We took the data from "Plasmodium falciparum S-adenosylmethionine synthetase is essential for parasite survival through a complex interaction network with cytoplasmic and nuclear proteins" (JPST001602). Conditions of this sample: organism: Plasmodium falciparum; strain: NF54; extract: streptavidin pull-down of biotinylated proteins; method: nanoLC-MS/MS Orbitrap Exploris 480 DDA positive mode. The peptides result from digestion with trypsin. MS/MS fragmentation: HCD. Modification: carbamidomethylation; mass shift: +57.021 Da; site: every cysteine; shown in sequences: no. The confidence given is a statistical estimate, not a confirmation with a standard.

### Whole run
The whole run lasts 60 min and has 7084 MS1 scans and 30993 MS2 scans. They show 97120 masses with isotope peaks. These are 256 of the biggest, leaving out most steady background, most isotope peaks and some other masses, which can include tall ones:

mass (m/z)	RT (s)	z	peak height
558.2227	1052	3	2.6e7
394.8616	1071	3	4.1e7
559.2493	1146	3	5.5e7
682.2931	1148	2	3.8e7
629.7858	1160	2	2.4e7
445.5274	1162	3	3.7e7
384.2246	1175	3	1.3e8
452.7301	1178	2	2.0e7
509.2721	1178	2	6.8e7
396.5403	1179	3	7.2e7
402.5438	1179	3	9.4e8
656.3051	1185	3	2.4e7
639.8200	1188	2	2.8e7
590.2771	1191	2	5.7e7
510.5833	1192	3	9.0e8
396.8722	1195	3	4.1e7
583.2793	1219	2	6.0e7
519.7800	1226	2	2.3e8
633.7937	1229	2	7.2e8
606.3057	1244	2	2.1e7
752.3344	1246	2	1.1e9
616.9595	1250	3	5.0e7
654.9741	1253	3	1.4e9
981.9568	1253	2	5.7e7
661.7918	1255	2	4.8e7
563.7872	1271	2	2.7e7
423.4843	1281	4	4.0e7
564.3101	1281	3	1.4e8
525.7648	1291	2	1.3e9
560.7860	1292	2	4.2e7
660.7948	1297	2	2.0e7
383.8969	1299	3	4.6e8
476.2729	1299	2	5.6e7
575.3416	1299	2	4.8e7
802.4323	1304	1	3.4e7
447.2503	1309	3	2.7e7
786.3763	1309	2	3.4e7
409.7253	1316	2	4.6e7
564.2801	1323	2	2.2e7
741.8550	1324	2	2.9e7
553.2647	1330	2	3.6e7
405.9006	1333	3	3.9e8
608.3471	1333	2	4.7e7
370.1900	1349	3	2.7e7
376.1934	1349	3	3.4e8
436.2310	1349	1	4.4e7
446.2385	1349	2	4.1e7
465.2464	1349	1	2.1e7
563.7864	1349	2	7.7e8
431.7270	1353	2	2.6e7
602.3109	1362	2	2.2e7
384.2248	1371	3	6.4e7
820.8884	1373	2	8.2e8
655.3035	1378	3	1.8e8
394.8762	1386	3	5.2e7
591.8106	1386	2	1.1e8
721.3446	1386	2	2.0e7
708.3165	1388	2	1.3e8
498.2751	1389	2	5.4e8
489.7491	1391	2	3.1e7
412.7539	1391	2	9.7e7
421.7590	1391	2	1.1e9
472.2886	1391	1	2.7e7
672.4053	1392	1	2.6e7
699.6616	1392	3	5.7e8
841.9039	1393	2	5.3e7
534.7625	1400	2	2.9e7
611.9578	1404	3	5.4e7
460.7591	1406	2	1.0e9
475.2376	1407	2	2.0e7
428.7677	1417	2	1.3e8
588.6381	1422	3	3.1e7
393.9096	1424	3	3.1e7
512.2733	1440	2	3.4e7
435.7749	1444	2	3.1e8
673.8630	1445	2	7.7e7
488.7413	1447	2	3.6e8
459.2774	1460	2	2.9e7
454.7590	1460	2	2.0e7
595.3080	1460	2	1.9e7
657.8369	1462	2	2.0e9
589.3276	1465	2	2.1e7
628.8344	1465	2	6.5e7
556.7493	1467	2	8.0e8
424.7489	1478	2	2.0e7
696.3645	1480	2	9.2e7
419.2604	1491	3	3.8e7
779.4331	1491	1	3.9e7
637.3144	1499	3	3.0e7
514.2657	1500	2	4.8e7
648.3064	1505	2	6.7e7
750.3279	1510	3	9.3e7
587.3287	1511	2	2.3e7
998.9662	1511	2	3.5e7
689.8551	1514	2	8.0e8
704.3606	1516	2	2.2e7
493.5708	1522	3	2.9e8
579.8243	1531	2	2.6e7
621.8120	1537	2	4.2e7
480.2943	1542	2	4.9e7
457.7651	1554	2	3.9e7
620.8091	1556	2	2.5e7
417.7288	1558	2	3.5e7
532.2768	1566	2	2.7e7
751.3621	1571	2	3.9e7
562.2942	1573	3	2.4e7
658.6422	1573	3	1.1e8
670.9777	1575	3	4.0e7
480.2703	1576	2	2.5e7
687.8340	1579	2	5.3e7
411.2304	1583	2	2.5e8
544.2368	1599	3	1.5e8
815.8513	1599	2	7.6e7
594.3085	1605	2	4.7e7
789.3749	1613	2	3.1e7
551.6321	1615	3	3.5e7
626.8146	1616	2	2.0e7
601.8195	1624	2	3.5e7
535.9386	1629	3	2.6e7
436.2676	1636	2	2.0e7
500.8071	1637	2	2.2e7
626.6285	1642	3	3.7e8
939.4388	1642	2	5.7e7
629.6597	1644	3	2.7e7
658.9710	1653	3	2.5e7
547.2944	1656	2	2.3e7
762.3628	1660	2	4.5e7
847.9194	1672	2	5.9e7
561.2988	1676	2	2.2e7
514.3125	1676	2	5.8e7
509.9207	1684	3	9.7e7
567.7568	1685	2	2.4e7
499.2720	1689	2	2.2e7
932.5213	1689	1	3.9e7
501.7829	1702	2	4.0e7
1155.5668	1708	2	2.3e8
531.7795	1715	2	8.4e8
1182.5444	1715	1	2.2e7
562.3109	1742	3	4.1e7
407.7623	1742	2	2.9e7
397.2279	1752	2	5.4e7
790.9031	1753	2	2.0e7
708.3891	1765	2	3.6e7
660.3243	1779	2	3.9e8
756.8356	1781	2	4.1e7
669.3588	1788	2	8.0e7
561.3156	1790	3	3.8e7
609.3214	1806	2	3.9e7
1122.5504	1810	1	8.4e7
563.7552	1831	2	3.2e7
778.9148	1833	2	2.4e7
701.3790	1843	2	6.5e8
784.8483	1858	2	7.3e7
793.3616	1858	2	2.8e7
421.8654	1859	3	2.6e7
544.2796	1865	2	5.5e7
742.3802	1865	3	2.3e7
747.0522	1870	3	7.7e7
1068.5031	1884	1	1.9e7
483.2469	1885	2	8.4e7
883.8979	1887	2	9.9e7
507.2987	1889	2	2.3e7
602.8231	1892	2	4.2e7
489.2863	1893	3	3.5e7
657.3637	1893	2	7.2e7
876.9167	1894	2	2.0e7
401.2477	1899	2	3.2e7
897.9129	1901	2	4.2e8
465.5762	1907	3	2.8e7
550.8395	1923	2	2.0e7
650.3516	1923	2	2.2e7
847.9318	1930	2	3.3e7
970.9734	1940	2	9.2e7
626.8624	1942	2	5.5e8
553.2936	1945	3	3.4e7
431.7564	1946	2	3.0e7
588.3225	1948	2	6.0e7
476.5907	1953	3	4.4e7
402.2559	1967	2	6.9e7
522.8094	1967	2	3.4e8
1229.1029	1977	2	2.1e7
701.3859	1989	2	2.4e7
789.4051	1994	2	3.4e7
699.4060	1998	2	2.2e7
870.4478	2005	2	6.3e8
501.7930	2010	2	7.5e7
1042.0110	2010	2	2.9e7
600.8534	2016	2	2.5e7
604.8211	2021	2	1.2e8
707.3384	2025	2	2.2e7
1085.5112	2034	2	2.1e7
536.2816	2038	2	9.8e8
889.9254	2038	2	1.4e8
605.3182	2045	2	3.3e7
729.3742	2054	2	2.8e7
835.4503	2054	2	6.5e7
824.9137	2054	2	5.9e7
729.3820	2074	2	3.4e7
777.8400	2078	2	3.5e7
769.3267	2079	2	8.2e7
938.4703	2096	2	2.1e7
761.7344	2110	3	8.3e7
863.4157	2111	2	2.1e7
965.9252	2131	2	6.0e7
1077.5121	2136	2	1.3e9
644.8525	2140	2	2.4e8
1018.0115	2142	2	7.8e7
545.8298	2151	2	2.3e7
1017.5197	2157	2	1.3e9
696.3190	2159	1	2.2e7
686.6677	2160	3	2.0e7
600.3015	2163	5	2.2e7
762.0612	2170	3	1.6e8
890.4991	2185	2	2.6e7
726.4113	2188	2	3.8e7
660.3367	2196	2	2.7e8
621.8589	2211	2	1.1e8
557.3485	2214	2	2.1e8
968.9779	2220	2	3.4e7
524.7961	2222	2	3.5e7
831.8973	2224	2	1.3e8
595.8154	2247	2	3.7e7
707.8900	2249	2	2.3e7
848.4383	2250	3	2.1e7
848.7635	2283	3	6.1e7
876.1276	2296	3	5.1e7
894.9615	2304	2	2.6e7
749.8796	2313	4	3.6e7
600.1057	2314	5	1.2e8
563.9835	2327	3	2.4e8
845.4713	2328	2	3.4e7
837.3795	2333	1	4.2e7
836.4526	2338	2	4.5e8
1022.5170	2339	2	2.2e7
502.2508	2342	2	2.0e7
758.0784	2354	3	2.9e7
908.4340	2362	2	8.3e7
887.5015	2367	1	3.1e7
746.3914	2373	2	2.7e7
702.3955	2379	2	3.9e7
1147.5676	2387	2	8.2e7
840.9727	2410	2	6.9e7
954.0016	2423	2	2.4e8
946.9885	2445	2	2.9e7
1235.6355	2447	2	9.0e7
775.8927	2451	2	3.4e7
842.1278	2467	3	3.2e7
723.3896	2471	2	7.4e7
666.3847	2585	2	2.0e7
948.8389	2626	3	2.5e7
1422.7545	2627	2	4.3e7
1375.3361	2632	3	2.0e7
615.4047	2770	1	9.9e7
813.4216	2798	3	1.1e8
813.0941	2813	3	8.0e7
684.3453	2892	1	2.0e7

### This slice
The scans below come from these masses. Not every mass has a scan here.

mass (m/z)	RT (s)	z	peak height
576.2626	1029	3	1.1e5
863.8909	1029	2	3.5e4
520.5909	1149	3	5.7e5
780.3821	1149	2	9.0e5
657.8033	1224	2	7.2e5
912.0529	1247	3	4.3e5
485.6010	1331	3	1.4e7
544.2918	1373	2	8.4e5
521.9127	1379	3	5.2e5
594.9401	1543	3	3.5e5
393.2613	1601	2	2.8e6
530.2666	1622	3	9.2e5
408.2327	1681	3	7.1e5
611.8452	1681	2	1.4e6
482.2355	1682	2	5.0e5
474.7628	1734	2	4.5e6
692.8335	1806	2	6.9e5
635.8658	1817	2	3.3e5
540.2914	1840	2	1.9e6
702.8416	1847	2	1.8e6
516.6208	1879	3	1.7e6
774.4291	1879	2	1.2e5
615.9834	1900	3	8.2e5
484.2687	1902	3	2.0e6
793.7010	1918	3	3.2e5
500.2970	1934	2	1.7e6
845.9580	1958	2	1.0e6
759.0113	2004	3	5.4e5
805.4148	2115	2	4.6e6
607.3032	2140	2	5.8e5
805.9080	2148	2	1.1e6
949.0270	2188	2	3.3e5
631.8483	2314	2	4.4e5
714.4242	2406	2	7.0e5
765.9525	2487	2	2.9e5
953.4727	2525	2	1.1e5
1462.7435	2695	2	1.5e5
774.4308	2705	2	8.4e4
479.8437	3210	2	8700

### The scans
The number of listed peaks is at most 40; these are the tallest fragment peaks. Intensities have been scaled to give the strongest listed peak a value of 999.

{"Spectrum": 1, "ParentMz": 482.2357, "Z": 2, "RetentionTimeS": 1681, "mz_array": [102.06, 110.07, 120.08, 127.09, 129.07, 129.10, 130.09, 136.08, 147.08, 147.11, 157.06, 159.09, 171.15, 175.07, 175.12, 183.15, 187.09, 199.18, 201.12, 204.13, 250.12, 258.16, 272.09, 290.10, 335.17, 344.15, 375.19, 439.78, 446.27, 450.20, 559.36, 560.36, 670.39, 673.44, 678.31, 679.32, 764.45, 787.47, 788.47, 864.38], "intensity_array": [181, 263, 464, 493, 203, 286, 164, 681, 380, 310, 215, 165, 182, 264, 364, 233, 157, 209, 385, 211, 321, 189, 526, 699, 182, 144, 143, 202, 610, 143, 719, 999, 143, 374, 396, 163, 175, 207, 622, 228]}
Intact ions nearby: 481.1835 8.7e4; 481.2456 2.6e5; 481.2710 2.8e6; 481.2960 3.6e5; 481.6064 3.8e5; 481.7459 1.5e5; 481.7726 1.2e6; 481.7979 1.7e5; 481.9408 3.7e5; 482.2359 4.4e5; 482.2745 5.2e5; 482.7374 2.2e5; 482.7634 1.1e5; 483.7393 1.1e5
Assigned peaks:
| m/z | ion |
|---|---|
| 129.10 | y1-18 |
| 130.09 | y1-17 |
| 147.11 | y1 |
| 159.09 | immonium W |
| 204.13 | y2 |
| 258.16 | a2 |
| 335.17 | y3 |
| 450.20 | y4 |
| 678.31 | y6 |
| 864.38 | y7 |
Top candidate: VWDIDMGK, probability 99%

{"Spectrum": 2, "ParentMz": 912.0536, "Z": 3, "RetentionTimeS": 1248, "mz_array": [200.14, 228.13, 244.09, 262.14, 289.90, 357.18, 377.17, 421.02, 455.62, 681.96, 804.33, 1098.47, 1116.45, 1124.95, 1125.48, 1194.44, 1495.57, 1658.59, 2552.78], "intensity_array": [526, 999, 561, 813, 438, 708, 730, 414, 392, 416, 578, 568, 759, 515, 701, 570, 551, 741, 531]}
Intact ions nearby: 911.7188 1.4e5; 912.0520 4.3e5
Assigned peaks:
| m/z | ion |
|---|---|
| 200.14 | a2 |
| 228.13 | b2 |
| 244.09 | internal-NE |
| 262.14 | y2 |
| 357.18 | b3 |
| 377.17 | y3 |
| 804.33 | y6 |
| 1116.45 | y18-17^2 |
| 1124.95 | y18^2 |
| 1495.57 | y12 |
| 1658.59 | y13 |
Top candidate: INEQPNEHIYSNTCNDTYYDDK selected as M+1, probability 90%

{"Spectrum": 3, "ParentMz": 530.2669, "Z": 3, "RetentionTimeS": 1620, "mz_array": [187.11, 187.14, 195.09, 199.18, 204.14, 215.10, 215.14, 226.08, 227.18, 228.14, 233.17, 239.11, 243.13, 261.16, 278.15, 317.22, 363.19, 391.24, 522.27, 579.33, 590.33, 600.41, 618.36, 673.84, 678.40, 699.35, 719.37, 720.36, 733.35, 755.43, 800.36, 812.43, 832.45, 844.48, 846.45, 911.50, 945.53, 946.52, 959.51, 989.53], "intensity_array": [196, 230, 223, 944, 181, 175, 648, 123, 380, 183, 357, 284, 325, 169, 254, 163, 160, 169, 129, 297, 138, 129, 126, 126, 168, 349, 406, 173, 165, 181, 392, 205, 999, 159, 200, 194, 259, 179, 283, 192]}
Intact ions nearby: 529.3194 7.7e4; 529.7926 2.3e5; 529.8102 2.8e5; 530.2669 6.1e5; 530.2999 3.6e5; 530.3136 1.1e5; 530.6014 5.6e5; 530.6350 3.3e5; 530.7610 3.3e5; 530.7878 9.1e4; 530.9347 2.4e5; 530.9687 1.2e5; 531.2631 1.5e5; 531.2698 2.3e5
Assigned peaks:
| m/z | ion |
|---|---|
| 215.14 | a2 |
| 243.13 | b2 |
| 278.15 | y2 |
| 391.24 | y3 |
| 618.36 | y5 |
| 673.84 | y11^2 |
| 755.43 | y6 |
| 989.53 | y8 |
Top candidate: IENDQSFHNILMK, probability 99%

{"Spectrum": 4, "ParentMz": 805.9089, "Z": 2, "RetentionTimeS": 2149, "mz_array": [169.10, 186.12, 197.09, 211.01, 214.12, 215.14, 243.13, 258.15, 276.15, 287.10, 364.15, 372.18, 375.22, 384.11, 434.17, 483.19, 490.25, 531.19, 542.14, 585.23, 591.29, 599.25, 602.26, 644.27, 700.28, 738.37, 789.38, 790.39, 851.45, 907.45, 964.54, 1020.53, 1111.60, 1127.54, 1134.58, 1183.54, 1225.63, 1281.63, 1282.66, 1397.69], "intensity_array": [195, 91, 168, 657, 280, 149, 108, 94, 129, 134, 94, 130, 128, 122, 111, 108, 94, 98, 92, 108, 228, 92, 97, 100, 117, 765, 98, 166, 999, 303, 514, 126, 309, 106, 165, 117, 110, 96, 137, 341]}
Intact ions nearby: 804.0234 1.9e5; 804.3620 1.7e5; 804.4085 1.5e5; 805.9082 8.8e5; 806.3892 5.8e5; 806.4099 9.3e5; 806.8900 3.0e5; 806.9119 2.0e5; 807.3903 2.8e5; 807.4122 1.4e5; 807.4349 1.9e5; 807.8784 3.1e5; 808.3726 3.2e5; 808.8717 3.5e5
Assigned peaks:
| m/z | ion |
|---|---|
| 186.12 | a2 |
| 197.09 | b2-17 |
| 214.12 | b2 |
| 258.15 | y2-18 |
| 276.15 | y2 |
| 287.10 | internal-NN(+0.98)G |
| 364.15 | internal-FTD |
| 375.22 | y3 |
| 434.17 | internal-N(+0.98)GNF |
| 483.19 | b5-17 |
| 490.25 | y4 |
| 591.29 | y5 |
| 738.37 | y6 |
| 851.45 | y7 |
| 964.54 | y8 |
| 1020.53 | b9 |
| 1111.60 | y9 |
| 1225.63 | y10 |
| 1282.66 | y11 |
| 1397.69 | y12 |
Top candidate: VNN(+0.98)GNFIIFTDVEK, probability 99%

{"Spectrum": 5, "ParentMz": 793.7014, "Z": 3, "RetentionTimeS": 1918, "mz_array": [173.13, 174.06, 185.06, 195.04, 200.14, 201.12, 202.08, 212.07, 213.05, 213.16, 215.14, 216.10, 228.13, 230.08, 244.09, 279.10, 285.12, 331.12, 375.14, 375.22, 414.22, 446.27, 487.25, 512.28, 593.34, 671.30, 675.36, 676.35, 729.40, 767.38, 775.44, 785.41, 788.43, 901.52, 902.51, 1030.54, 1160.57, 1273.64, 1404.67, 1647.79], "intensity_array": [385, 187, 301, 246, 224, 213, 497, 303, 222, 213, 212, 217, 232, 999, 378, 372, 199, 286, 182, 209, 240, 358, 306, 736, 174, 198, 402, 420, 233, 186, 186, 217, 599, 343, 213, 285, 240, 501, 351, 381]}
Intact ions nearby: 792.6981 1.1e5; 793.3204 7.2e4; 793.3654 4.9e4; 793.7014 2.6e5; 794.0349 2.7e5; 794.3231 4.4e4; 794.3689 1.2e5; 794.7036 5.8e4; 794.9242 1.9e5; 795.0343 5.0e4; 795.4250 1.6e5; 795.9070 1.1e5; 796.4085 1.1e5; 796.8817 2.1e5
Assigned peaks:
| m/z | ion |
|---|---|
| 202.08 | a2 |
| 212.07 | b2-18 |
| 213.05 | b2-17 |
| 216.10 | internal-NT |
| 230.08 | b2 |
| 244.09 | internal-NE |
| 331.12 | b3 |
| 375.14 | internal-NEM |
| 414.22 | internal-IYH |
| 512.28 | y4 |
| 675.36 | y5 |
| 767.38 | y12^2 |
| 788.43 | y6 |
| 901.52 | y7 |
| 1030.54 | y8 |
| 1273.64 | y10 |
| 1404.67 | y11 |
| 1647.79 | y13 |
Top candidate: DNTSSNINEMNEEIIYHIDK, probability 99%

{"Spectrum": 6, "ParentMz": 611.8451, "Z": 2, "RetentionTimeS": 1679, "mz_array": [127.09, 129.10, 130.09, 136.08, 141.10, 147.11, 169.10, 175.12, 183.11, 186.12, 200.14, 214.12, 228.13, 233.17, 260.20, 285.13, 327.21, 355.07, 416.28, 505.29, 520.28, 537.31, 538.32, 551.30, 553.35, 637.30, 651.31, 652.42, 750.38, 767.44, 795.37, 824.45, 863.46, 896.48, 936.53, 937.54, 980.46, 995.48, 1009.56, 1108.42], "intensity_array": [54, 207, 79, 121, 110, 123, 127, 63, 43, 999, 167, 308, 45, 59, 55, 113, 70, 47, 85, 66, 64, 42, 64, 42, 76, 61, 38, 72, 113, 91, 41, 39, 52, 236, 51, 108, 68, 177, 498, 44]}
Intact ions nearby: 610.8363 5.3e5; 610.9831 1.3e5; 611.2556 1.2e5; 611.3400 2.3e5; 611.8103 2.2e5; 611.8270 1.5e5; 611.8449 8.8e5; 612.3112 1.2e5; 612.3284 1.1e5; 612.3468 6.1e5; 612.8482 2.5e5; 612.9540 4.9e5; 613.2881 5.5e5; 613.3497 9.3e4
Assigned peaks:
| m/z | ion |
|---|---|
| 129.10 | y1-18 |
| 130.09 | y1-17 |
| 147.11 | y1 |
| 186.12 | a2 |
| 214.12 | b2 |
| 260.20 | y2 |
| 327.21 | b3 |
| 416.28 | y4 |
| 505.29 | y9^2 |
| 553.35 | y5 |
| 652.42 | y6 |
| 767.44 | y7 |
| 896.48 | y8 |
| 1009.56 | y9 |
Top candidate: NVLEDVHGVLK, probability 99%

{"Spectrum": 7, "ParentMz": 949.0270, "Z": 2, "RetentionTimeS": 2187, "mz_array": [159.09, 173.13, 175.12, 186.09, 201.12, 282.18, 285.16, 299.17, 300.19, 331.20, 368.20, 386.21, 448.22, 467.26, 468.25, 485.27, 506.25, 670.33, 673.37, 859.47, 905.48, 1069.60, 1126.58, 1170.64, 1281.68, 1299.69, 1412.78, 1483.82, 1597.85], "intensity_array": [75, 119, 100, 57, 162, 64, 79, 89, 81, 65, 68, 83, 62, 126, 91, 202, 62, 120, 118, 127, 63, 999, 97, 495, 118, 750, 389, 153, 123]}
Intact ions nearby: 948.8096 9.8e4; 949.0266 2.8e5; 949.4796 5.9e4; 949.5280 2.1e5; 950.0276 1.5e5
Assigned peaks:
| m/z | ion |
|---|---|
| 173.13 | a2 |
| 175.12 | y1 |
| 186.09 | internal-NA |
| 201.12 | b2 |
| 282.18 | b3-18 |
| 285.16 | internal-VNA |
| 299.17 | internal-NAI |
| 300.19 | b3 |
| 467.26 | b5-18 |
| 468.25 | b5-17 |
| 485.27 | b5 |
| 673.37 | y6 |
| 859.47 | y8 |
| 1069.60 | y10 |
| 1170.64 | y11 |
| 1281.68 | y12-18 |
| 1299.69 | y12 |
| 1412.78 | y13 |
| 1483.82 | y14 |
| 1597.85 | y15 |
Top candidate: SLVNAIETPISVQEAVAR, probability 99%

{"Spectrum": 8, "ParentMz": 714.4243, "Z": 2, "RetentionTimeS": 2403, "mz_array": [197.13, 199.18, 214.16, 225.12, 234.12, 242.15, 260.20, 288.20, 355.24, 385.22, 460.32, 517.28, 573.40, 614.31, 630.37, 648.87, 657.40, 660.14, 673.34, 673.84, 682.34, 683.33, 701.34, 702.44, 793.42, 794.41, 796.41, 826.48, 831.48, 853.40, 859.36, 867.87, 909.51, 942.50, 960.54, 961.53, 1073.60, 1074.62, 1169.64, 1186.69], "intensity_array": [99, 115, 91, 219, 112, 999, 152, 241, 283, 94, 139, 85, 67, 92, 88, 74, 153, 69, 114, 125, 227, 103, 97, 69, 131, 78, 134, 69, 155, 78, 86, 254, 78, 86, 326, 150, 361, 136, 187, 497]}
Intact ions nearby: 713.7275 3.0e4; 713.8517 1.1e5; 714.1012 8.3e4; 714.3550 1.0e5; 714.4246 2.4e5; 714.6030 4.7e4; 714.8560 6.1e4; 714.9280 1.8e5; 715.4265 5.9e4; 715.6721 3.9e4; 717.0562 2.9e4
Assigned peaks:
| m/z | ion |
|---|---|
| 214.16 | a2 |
| 225.12 | b2-17 |
| 242.15 | b2 |
| 260.20 | y2 |
| 355.24 | b3 |
| 460.32 | y4 |
| 573.40 | y5 |
| 648.87 | y11-18^2 |
| 702.44 | y6 |
| 831.48 | y7 |
| 942.50 | y8-18 |
| 960.54 | y8 |
| 1073.60 | y9 |
| 1186.69 | y10 |
Top candidate: LQLLEEEISLIK, probability 99%

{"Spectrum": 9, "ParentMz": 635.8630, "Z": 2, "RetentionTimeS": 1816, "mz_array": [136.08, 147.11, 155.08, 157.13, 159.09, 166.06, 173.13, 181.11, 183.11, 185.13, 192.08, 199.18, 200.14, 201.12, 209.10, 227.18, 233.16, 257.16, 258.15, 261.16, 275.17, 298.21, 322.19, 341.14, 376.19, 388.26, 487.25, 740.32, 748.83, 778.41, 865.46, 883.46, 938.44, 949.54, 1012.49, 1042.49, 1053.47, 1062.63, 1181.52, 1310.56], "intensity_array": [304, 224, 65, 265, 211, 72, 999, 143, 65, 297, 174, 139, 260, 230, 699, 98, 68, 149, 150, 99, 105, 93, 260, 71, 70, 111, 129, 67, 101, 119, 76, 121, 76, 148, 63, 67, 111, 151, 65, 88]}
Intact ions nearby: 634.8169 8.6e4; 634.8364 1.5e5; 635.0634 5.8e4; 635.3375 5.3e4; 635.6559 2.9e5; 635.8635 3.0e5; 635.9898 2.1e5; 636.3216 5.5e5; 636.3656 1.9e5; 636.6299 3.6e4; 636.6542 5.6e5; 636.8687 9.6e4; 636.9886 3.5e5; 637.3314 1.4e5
Assigned peaks:
| m/z | ion |
|---|---|
| 147.11 | y1 |
| 181.11 | a2 |
| 209.10 | b2 |
| 257.16 | y2-18 |
| 258.15 | y2-17 |
| 275.17 | y2 |
| 322.19 | b3 |
| 376.19 | internal-FID |
| 388.26 | y3 |
| 865.46 | b8-18 |
| 949.54 | y8 |
| 1062.63 | y9 |
Top candidate: AHLFIDSVIQK, probability 99%

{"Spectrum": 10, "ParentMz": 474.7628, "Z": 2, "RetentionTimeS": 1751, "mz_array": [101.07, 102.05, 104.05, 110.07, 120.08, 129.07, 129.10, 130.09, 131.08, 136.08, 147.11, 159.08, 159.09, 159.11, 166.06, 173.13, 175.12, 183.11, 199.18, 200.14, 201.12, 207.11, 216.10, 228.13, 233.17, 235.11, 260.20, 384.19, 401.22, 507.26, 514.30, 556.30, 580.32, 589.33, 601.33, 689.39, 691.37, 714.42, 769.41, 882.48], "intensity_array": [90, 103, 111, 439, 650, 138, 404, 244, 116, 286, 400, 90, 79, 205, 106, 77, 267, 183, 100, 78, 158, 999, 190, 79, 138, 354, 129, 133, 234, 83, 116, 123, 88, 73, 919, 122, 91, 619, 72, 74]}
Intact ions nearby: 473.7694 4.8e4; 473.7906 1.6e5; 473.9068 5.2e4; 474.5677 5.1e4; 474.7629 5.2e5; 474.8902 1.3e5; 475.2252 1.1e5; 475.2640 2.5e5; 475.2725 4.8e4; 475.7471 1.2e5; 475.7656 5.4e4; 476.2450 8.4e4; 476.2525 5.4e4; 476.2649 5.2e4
Assigned peaks:
| m/z | ion |
|---|---|
| 102.05 | immonium E |
| 120.08 | immonium F |
| 173.13 | internal-IS-28 |
| 175.12 | y1 |
| 183.11 | internal-IS-18 |
| 201.12 | internal-IS |
| 207.11 | a2 |
| 235.11 | b2 |
| 384.19 | y3-17 |
| 401.22 | y3 |
| 514.30 | y4 |
| 601.33 | y5 |
| 714.42 | y6 |
Top candidate: SFISLPER, probability 90%

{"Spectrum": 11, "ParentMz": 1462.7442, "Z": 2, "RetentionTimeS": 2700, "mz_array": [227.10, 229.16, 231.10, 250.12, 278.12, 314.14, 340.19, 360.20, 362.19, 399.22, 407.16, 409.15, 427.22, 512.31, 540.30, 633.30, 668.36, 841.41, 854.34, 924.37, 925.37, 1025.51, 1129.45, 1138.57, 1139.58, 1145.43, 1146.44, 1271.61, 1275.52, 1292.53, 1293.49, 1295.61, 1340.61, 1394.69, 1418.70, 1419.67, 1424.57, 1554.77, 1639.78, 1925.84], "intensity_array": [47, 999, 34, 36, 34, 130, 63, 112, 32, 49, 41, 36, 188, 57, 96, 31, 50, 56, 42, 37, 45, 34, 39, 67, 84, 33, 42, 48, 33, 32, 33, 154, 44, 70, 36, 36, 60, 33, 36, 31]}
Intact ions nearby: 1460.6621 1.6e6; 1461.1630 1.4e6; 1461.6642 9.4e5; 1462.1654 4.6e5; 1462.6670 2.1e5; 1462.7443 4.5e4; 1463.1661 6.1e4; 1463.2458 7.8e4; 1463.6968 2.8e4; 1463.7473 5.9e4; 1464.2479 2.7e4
Assigned peaks: none made
Top candidate: unidentified

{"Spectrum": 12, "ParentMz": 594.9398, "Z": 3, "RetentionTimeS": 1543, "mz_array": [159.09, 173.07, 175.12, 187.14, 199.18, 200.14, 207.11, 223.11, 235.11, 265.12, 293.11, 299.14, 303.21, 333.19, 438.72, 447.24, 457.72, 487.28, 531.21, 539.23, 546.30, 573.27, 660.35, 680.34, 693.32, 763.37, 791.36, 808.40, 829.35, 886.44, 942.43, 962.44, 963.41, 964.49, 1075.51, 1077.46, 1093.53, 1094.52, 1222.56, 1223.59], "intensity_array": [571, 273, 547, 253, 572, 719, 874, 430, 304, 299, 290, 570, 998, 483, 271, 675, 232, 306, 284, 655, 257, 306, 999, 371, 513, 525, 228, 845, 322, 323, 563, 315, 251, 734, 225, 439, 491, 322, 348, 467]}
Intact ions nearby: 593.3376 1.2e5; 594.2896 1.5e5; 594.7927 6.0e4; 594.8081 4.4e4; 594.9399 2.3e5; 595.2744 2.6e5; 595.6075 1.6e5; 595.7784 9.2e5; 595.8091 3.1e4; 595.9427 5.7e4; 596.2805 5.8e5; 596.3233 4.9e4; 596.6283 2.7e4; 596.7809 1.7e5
Assigned peaks:
| m/z | ion |
|---|---|
| 175.12 | y1 |
| 207.11 | a2 |
| 235.11 | b2 |
| 303.21 | y2 |
| 680.34 | y5 |
| 693.32 | y11^2 |
| 791.36 | y6-17 |
| 808.40 | y6 |
| 964.49 | y8 |
| 1075.51 | y9-18 |
| 1093.53 | y9 |
| 1222.56 | y10 |
Top candidate: FSYYEEGVQFDDKR, probability 99%

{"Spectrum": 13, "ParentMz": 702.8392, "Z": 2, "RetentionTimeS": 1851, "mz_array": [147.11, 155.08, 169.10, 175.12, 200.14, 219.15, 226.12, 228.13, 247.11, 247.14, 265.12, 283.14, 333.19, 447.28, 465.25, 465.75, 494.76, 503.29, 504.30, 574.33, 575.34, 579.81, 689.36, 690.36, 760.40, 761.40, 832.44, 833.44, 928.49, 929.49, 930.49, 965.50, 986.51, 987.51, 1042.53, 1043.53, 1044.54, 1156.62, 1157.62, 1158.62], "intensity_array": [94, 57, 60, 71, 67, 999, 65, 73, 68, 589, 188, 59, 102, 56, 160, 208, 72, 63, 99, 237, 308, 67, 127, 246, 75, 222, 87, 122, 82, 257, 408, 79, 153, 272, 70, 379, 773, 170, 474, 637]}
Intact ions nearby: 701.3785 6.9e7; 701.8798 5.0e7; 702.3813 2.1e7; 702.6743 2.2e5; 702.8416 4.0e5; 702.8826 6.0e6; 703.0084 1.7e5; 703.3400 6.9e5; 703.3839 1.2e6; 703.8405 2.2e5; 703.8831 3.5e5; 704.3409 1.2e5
Assigned peaks:
| m/z | ion |
|---|---|
| 147.11 | y1 |
| 265.12 | a2 |
| 965.50 | y8 |
Top candidate: EYFEENSFIVK, probability 60%
Looks chimeric with: FVLGGPAADAGLTGR (2+), giving y1 175.12, b2 247.14, y3 333.19, y5 503.29, y6 574.33, y7 689.36, y8 760.40, y10 928.49, y12 1042.53

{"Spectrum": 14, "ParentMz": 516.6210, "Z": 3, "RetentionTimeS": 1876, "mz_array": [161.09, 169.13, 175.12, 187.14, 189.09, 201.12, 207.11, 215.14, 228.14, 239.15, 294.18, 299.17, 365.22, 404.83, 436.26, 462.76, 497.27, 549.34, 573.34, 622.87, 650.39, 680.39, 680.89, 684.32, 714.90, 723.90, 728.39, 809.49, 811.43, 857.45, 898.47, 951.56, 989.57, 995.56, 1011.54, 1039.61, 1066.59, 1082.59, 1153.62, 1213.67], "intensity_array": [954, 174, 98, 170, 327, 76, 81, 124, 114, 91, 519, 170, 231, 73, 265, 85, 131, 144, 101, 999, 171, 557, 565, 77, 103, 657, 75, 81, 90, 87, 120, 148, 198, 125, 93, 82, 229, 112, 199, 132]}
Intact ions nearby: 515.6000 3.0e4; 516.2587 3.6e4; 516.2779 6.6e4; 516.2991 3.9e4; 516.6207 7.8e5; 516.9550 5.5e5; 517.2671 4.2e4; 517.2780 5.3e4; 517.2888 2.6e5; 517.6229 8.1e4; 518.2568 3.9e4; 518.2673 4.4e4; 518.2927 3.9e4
Assigned peaks:
| m/z | ion |
|---|---|
| 161.09 | a2 |
| 187.14 | internal-LT-28 |
| 189.09 | b2 |
| 215.14 | internal-LT |
| 294.18 | y2 |
| 365.22 | y3 |
| 436.26 | y4 |
| 549.34 | y5 |
| 573.34 | y10^2 |
| 622.87 | y11^2 |
| 650.39 | y6 |
| 680.39 | y12^2 |
| 680.89 | y12^2 isotope |
| 714.90 | y13-18^2 |
| 723.90 | y13^2 |
| 898.47 | b8 |
| 989.57 | y9 |
Top candidate: TSDVRPELTLAAFK, probability 99%

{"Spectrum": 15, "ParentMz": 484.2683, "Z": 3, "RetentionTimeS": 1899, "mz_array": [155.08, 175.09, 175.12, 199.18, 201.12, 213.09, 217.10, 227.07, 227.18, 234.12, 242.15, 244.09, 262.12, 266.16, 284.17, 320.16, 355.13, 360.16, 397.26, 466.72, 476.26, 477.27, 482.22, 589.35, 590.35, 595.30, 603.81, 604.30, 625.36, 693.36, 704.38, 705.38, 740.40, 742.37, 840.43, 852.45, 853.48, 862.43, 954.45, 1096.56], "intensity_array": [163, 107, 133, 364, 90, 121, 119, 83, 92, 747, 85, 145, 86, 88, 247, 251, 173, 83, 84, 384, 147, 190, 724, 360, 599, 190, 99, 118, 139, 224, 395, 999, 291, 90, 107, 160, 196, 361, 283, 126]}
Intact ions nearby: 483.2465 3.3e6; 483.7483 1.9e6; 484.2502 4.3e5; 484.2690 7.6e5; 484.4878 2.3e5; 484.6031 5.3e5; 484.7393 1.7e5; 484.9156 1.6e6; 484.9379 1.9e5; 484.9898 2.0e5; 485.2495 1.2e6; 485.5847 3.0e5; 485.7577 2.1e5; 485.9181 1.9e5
Assigned peaks:
| m/z | ion |
|---|---|
| 199.18 | a2 |
| 227.18 | b2 |
| 266.16 | y2-18 |
| 284.17 | y2 |
| 397.26 | y3 |
| 603.81 | y10-18^2 |
| 604.30 | y10-17^2 |
| 625.36 | y5 |
| 740.40 | y6 |
| 853.48 | y7 |
| 1096.56 | y9 |
Top candidate: ILQDQIDDLLHK, probability 99%
Looks chimeric with: EAGLKPDFIFCR (3+), giving y1 175.12, y3 482.22, y4 595.30, y5 742.37, y7 954.45

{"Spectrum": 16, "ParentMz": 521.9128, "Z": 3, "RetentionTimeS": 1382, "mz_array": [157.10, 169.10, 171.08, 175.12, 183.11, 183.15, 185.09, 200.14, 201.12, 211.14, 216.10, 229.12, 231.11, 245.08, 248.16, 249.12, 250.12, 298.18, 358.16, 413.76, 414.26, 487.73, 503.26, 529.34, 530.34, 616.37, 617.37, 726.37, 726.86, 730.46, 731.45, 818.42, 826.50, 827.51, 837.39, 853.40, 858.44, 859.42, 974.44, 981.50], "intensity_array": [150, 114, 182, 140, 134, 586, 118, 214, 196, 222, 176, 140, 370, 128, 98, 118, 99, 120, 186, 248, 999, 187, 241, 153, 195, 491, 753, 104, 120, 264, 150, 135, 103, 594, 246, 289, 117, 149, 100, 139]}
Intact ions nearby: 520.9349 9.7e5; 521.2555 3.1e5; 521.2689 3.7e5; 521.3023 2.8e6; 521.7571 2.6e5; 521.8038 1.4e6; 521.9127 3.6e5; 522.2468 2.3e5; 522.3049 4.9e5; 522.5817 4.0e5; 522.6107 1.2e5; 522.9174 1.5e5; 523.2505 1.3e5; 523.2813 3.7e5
Assigned peaks:
| m/z | ion |
|---|---|
| 175.12 | y1 |
| 249.12 | a2 |
| 487.73 | y8^2 |
| 837.39 | y7 |
| 974.44 | y8 |
Top candidate: EFEALHGNENTFR, probability 90%
Looks chimeric with: SGAPISPVSVK (2+), giving b3 216.10, y5 529.34, y6 616.37, y8 826.50

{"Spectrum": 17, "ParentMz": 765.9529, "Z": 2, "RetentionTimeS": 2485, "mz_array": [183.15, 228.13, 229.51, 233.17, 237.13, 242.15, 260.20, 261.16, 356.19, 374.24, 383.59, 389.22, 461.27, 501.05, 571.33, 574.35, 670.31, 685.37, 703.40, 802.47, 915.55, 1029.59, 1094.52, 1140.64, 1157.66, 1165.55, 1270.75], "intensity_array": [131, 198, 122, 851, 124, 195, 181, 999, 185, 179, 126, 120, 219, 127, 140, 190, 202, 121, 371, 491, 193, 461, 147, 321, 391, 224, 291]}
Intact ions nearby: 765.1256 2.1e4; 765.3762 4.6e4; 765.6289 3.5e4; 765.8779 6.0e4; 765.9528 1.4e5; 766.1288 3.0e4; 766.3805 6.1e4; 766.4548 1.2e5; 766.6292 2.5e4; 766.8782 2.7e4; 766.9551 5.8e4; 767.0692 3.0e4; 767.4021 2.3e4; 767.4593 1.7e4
Assigned peaks:
| m/z | ion |
|---|---|
| 228.13 | internal-NL |
| 233.17 | a2 |
| 242.15 | internal-IQ |
| 260.20 | y2 |
| 261.16 | b2 |
| 356.19 | internal-IQN |
| 374.24 | b3 |
| 389.22 | internal-FIQ |
| 461.27 | y4 |
| 574.35 | y5 |
| 703.40 | y6 |
| 802.47 | y7 |
| 915.55 | y8 |
| 1029.59 | y9 |
| 1140.64 | b10-17 |
| 1157.66 | b10 |
| 1270.75 | y11 |
Top candidate: IFIQNLVELSNIK, probability 99%

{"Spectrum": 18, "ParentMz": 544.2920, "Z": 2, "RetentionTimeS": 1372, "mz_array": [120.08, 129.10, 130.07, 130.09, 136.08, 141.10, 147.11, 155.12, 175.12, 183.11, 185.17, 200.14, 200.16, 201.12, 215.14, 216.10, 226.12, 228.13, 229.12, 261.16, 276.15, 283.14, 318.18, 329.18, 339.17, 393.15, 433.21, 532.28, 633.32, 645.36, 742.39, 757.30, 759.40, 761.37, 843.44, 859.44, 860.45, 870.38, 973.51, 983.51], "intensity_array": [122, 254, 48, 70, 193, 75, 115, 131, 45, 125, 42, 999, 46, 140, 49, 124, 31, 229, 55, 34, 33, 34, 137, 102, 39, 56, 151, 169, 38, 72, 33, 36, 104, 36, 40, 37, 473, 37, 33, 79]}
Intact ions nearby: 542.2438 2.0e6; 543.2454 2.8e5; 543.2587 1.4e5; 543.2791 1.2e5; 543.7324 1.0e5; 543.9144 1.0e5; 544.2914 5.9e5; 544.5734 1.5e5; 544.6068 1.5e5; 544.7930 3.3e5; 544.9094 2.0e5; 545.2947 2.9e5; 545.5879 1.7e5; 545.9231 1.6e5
Assigned peaks:
| m/z | ion |
|---|---|
| 129.10 | y1-18 |
| 130.09 | y1-17 |
| 147.11 | y1 |
| 200.14 | a2 |
| 215.14 | internal-IT |
| 216.10 | internal-TN |
| 228.13 | b2 |
| 261.16 | y2 |
| 318.18 | y3 |
| 329.18 | b3 |
| 433.21 | y4 |
| 532.28 | y5 |
| 645.36 | y6 |
| 759.40 | y7 |
| 860.45 | y8 |
Top candidate: NITNIVDGNK, probability 99%

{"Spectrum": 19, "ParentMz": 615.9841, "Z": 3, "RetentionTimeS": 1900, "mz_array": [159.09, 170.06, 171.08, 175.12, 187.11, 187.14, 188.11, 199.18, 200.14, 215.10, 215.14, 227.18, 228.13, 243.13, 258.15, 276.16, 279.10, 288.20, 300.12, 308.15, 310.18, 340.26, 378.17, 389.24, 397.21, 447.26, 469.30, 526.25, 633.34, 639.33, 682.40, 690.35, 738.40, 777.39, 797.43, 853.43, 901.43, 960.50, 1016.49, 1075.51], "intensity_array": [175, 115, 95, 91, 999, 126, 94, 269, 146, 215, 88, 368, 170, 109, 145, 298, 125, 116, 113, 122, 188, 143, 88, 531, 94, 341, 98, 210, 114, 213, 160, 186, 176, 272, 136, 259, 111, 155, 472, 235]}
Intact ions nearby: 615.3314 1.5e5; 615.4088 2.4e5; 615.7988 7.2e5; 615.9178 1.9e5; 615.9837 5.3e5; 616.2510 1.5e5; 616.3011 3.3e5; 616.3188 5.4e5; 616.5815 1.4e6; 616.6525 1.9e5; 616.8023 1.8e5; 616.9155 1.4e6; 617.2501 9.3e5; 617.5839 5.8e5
Assigned peaks:
| m/z | ion |
|---|---|
| 175.12 | y1 |
| 288.20 | y2 |
| 300.12 | b3-18 |
| 682.40 | y6 |
| 797.43 | y7 |
| 960.50 | y8 |
| 1075.51 | y9 |
Top candidate: ESTIINLDYDTGHVLR, probability 90%

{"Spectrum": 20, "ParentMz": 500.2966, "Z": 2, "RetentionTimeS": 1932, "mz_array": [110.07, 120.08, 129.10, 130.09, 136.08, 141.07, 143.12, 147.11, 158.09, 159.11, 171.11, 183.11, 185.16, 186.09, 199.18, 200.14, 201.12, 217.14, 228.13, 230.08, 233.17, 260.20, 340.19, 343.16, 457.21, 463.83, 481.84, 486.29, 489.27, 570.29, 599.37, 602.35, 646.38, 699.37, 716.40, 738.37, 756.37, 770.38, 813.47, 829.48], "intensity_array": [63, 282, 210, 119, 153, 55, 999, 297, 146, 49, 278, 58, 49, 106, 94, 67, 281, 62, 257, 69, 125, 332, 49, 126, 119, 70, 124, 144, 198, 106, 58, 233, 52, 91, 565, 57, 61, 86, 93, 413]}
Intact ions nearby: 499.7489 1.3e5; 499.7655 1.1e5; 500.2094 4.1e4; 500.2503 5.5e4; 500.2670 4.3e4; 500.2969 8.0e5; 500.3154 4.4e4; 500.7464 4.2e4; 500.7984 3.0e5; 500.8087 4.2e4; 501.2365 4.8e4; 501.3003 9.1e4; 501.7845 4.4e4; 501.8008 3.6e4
Assigned peaks:
| m/z | ion |
|---|---|
| 129.10 | y1-18 |
| 130.09 | y1-17 |
| 143.12 | a2 |
| 147.11 | y1 |
| 171.11 | b2 |
| 200.14 | internal-LN-28 |
| 228.13 | internal-LN |
| 230.08 | internal-ND |
| 260.20 | y2 |
| 343.16 | internal-LND |
| 457.21 | internal-NLND |
| 489.27 | y4 |
| 602.35 | y5 |
| 699.37 | y6-17 |
| 716.40 | y6 |
| 829.48 | y7 |
Top candidate: GLLNLNDIK, probability 99%

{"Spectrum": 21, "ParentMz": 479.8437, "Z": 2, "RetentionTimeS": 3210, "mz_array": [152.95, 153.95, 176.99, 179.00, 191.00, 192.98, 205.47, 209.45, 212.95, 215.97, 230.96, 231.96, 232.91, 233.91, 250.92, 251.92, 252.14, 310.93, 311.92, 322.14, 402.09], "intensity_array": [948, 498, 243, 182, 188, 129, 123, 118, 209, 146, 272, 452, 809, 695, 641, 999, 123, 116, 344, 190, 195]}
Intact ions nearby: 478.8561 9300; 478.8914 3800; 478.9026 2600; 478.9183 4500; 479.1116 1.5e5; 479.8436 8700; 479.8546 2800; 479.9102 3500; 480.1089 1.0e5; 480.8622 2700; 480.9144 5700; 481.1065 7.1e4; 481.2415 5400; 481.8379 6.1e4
Assigned peaks: none made
Top candidate: unassigned

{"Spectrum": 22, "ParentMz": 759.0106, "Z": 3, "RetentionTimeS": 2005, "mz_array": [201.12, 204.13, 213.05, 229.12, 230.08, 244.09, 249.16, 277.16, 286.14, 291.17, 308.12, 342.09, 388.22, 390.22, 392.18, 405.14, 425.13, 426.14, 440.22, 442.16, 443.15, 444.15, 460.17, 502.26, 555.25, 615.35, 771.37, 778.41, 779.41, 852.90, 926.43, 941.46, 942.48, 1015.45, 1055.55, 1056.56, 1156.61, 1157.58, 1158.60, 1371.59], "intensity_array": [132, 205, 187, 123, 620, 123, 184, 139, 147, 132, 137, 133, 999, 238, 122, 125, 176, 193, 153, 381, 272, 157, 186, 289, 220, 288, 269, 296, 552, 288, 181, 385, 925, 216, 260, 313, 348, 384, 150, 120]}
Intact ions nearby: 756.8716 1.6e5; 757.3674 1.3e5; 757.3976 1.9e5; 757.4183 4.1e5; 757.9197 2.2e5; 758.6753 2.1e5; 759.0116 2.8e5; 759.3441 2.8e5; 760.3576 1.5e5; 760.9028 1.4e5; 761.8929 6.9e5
Assigned peaks: none made
Top candidate: unidentified

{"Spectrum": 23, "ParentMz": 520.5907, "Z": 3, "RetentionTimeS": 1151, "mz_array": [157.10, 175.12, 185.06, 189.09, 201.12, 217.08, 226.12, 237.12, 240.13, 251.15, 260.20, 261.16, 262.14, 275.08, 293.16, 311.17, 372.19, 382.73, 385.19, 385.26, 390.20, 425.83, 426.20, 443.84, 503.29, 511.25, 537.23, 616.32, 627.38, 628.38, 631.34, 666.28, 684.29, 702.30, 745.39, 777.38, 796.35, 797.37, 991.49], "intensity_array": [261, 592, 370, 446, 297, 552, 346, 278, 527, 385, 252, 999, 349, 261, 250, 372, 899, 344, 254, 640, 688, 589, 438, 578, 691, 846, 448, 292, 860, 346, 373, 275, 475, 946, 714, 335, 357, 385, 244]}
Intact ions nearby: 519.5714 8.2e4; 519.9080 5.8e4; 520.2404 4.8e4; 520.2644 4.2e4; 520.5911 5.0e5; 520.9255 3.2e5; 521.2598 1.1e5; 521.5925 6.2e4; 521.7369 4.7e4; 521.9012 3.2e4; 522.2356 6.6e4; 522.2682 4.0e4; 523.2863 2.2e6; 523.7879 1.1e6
Assigned peaks:
| m/z | ion |
|---|---|
| 240.13 | b2-18 |
| 261.16 | y2 |
| 311.17 | b3-18 |
| 372.19 | y3-18 |
| 390.20 | y3 |
| 426.20 | b4-18 |
| 503.29 | y4 |
| 631.34 | y5 |
| 684.29 | b6-18 |
| 702.30 | b6 |
| 745.39 | y6 |
| 797.37 | b7-18 |
Top candidate: EKADEELNQIENK, probability 99%

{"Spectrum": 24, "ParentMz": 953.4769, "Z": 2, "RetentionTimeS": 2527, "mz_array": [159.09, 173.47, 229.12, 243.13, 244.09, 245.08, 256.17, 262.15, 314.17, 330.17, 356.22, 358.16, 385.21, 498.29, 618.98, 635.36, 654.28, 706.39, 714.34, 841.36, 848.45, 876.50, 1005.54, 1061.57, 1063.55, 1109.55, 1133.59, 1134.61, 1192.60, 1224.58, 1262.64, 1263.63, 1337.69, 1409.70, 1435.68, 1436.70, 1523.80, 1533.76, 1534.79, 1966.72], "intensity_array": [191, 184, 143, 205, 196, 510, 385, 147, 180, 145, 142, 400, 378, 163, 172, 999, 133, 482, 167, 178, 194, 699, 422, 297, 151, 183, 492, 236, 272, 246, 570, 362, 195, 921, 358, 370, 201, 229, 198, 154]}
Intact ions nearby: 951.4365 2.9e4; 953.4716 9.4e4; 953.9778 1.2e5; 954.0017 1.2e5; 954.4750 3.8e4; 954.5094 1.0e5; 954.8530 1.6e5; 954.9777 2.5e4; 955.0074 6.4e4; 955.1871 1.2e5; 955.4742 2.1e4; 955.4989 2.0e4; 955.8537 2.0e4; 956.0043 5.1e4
Assigned peaks:
| m/z | ion |
|---|---|
| 245.08 | b2 |
| 330.17 | a3 |
| 358.16 | b3 |
| 714.34 | b6 |
| 848.45 | y7 |
| 1061.57 | y9 |
| 1192.60 | y10 |
| 1435.68 | y12 |
Top candidate: EDIINEMNVCIESIVK, probability 90%
Looks chimeric with: AALELFEQEGLAPYLSR (2+), giving b3 256.17, y2 262.15, b4 385.21, b5 498.29, y6 706.39, y9 1005.54, y10 1133.59, y11 1262.64, y12 1409.70

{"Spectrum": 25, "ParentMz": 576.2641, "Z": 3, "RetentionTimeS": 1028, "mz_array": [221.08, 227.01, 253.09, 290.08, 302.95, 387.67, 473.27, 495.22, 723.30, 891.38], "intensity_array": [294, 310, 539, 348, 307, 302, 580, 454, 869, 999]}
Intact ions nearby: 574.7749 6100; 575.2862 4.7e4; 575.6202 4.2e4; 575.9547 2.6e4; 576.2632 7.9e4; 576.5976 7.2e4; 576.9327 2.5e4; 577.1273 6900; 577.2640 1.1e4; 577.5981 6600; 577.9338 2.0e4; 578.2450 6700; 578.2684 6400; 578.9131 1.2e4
Assigned peaks:
| m/z | ion |
|---|---|
| 253.09 | b2 |
| 290.08 | internal-CE |
| 473.27 | y4 |
| 495.22 | b4 |
| 723.30 | b6 |
| 891.38 | y7 |
Top candidate: DHIENNICEEPTQK, probability 90%

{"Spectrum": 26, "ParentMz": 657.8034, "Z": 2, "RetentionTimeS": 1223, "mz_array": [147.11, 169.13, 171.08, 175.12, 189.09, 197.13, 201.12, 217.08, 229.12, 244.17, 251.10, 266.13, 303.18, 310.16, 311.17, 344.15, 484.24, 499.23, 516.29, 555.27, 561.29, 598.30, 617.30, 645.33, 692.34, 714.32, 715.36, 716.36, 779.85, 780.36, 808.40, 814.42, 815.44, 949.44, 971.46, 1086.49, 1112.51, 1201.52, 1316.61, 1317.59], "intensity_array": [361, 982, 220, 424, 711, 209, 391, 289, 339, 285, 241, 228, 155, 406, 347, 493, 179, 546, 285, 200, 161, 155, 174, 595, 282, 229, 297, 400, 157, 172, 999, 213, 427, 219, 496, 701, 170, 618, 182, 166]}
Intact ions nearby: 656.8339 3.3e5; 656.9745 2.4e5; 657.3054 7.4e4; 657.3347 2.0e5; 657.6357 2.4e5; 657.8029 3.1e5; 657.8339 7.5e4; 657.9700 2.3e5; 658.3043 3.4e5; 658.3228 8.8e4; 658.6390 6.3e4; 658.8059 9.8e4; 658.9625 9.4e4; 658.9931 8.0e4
Assigned peaks:
| m/z | ion |
|---|---|
| 175.12 | y1 |
| 201.12 | a2 |
| 229.12 | b2 |
| 303.18 | y2 |
| 344.15 | b3 |
| 516.29 | y4 |
| 645.33 | y5 |
| 808.40 | y6 |
| 971.46 | y7 |
| 1086.49 | y8 |
| 1201.52 | y9 |
Top candidate: IDDYYENVQR, probability 99%

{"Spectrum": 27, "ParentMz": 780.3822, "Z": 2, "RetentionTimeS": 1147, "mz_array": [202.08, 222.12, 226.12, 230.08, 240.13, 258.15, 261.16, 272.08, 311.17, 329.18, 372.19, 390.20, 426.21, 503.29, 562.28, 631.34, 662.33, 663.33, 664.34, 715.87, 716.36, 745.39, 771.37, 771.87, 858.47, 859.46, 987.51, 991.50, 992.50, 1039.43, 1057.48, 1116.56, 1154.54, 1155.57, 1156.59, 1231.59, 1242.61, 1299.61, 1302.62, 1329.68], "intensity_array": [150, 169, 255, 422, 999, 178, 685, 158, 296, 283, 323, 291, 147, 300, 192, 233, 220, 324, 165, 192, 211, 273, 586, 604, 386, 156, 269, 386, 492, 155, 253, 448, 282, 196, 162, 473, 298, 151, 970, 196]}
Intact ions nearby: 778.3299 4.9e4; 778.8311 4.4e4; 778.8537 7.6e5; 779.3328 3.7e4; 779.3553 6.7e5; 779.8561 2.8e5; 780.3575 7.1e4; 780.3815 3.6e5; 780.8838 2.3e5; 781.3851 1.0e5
Same neutral mass as scan 23, in a different charge state and at about the same time. Recurring here: scan 23's y2, y3, y4, y5 and y6.
Assigned peaks:
| m/z | ion |
|---|---|
| 240.13 | b2-18 |
| 258.15 | b2 |
| 261.16 | y2 |
| 311.17 | b3-18 |
| 329.18 | b3 |
| 372.19 | y3-18 |
| 390.20 | y3 |
| 503.29 | y4 |
| 631.34 | y5 |
| 715.87 | y12^2 |
| 745.39 | y6 |
| 771.37 | p-18^2 |
| 771.87 | p-17^2 |
| 858.47 | y7 |
| 987.51 | y8 |
| 1057.48 | b9 |
| 1116.56 | y9 |
| 1231.59 | y10 |
| 1299.61 | b11 |
| 1302.62 | y11 |
Top candidate: EKADEELNQIENK, probability 99%

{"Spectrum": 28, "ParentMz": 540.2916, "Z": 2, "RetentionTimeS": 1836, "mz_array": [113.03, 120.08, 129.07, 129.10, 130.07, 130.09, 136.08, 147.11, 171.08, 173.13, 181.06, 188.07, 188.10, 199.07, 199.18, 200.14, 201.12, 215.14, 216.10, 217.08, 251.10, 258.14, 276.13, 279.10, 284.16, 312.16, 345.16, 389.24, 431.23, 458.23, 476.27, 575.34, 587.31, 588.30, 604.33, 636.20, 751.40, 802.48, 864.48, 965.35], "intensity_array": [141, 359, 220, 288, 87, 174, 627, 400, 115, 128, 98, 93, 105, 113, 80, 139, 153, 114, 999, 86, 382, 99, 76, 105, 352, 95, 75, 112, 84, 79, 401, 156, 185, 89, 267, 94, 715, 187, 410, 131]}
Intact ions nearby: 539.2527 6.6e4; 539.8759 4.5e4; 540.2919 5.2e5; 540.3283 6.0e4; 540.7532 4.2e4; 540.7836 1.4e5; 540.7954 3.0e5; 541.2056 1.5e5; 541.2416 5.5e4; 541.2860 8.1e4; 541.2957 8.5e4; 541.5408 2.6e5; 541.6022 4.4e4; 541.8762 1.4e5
Assigned peaks:
| m/z | ion |
|---|---|
| 120.08 | immonium F |
| 129.10 | y1-18 |
| 130.09 | y1-17 |
| 147.11 | y1 |
| 173.13 | internal-SL-28 |
| 188.10 | a2 |
| 199.07 | b2-17 |
| 201.12 | internal-SL |
| 216.10 | b2 |
| 258.14 | y2-18 |
| 312.16 | b3-17 |
| 389.24 | y3 |
| 476.27 | y4 |
| 587.31 | y5-17 |
| 604.33 | y5 |
| 751.40 | y6 |
| 864.48 | y7 |
Top candidate: TNIFQSLEK, probability 99%

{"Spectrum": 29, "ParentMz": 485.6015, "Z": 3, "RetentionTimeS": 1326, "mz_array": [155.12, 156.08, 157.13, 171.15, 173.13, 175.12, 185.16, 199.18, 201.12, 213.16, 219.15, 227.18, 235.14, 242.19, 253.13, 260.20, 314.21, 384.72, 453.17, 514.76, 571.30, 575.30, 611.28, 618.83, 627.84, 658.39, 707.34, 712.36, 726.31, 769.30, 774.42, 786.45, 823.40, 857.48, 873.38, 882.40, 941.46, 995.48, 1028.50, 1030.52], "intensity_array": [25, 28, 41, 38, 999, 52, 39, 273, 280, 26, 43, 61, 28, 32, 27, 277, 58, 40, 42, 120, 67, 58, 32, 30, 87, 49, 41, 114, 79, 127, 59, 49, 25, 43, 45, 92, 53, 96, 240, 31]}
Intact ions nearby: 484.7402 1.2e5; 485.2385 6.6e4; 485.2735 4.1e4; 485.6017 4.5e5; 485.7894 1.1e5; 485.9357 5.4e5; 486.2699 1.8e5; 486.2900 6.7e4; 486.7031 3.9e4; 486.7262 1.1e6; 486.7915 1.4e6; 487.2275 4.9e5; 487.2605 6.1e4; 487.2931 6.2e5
Assigned peaks: none made
Top candidate: no reliable match

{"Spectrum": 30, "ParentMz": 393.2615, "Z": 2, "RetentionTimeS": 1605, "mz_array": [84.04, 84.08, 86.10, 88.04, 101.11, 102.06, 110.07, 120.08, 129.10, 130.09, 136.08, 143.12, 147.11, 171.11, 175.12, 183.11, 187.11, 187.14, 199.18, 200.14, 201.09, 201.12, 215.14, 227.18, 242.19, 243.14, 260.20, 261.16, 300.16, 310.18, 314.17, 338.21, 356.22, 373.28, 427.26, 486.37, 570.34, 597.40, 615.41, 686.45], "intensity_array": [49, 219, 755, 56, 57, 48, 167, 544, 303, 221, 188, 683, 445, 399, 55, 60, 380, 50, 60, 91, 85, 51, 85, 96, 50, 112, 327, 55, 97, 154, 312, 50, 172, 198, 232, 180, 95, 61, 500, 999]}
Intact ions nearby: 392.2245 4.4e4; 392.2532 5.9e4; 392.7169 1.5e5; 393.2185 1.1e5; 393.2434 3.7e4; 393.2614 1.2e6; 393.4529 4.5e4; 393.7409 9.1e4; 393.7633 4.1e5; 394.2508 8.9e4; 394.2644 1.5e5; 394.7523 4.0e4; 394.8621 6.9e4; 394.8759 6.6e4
Assigned peaks:
| m/z | ion |
|---|---|
| 84.04 | immonium E-18 |
| 84.08 | immonium K-17 |
| 86.10 | immonium L/I |
| 101.11 | immonium K |
| 102.06 | immonium E |
| 129.10 | y1-18 |
| 130.09 | y1-17 |
| 143.12 | a2 |
| 147.11 | y1 |
| 171.11 | b2 |
| 199.18 | internal-IL-28 |
| 201.09 | internal-AE |
| 215.14 | internal-EI-28 |
| 227.18 | internal-IL |
| 242.19 | y2-18 |
| 243.14 | internal-EI |
| 260.20 | y2 |
| 300.16 | b3 |
| 314.17 | internal-AEI |
| 338.21 | internal-EIL-18 |
| 356.22 | internal-EIL |
| 373.28 | y3 |
| 427.26 | internal-AEIL |
| 486.37 | y4 |
| 597.40 | y5-18 |
| 615.41 | y5 |
| 686.45 | y6 |
Top candidate: VAEILLK, probability 98%

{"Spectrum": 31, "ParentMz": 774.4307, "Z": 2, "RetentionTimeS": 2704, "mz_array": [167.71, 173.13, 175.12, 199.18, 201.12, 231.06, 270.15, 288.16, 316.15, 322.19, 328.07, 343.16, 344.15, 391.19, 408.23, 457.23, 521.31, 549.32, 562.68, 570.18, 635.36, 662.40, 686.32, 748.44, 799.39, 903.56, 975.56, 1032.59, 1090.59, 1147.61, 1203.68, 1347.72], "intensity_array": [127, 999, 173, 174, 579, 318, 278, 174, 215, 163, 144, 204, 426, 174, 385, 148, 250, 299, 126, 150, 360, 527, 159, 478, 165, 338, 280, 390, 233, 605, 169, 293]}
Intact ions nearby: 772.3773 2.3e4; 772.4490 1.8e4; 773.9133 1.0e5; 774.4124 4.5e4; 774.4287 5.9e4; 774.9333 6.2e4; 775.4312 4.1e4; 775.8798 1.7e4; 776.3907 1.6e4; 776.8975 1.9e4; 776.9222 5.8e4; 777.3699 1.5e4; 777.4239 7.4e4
Assigned peaks:
| m/z | ion |
|---|---|
| 173.13 | a2 |
| 175.12 | y1 |
| 201.12 | b2 |
| 270.15 | b3-18 |
| 288.16 | b3 |
| 316.15 | internal-SLD |
| 322.19 | y2 |
| 549.32 | y4 |
| 662.40 | y5 |
| 903.56 | y7 |
| 1032.59 | y8 |
| 1147.61 | y9 |
| 1347.72 | y11 |
Top candidate: SLSLDEQIINLFR, probability 99%

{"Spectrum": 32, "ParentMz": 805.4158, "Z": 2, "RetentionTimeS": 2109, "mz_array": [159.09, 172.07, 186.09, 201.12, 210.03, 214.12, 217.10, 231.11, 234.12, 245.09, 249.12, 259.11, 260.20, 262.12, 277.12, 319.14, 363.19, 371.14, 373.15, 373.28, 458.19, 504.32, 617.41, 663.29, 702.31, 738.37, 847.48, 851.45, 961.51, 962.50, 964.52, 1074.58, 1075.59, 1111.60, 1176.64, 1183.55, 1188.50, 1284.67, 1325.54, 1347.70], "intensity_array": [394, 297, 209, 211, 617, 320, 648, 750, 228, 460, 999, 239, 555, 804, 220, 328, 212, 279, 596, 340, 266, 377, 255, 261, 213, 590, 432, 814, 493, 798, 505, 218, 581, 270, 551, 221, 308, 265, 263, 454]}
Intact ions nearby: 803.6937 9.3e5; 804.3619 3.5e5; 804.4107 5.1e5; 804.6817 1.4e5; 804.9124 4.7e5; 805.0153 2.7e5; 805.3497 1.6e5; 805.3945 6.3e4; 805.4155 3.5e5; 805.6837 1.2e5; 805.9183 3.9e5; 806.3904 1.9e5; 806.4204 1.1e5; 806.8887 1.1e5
Relative to scan 4, this peptide measures about 0.99 Da lighter. The peaks in common include that scan's b2, y6, y7, y8 and y9.
Assigned peaks:
| m/z | ion |
|---|---|
| 214.12 | b2 |
| 738.37 | y6 |
| 851.45 | y7 |
| 964.52 | y8 |
| 1111.60 | y9 |
Top candidate: VNNGNFIIFTDVEK, probability 90%

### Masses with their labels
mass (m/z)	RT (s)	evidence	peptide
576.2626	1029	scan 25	DHIENNICEEPTQK
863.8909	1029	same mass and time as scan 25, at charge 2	DHIENNICEEPTQK
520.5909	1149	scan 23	EKADEELNQIENK
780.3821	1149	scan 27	EKADEELNQIENK
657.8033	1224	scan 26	IDDYYENVQR
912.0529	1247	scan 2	INEQPNEHIYSNTCNDTYYDDK selected as M+1
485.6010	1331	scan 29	not assigned
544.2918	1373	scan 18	NITNIVDGNK
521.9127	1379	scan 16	EFEALHGNENTFR
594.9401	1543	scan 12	FSYYEEGVQFDDKR
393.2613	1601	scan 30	VAEILLK
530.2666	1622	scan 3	IENDQSFHNILMK
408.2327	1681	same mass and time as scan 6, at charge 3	NVLEDVHGVLK
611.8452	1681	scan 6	NVLEDVHGVLK
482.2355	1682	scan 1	VWDIDMGK
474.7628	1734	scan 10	SFISLPER
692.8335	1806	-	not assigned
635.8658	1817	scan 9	AHLFIDSVIQK
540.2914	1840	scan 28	TNIFQSLEK
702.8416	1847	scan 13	EYFEENSFIVK (uncertain)
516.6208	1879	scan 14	TSDVRPELTLAAFK
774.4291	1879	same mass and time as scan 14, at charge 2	TSDVRPELTLAAFK
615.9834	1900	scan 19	ESTIINLDYDTGHVLR
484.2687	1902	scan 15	ILQDQIDDLLHK
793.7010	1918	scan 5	DNTSSNINEMNEEIIYHIDK
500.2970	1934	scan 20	GLLNLNDIK
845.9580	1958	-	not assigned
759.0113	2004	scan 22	not assigned
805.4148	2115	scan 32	VNNGNFIIFTDVEK
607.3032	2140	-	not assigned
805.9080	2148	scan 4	VNN(+0.98)GNFIIFTDVEK
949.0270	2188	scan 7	SLVNAIETPISVQEAVAR
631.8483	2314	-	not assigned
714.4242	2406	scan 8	LQLLEEEISLIK
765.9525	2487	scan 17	IFIQNLVELSNIK
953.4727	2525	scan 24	EDIINEMNVCIESIVK
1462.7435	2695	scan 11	not assigned
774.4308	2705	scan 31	SLSLDEQIINLFR
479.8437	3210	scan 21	not assigned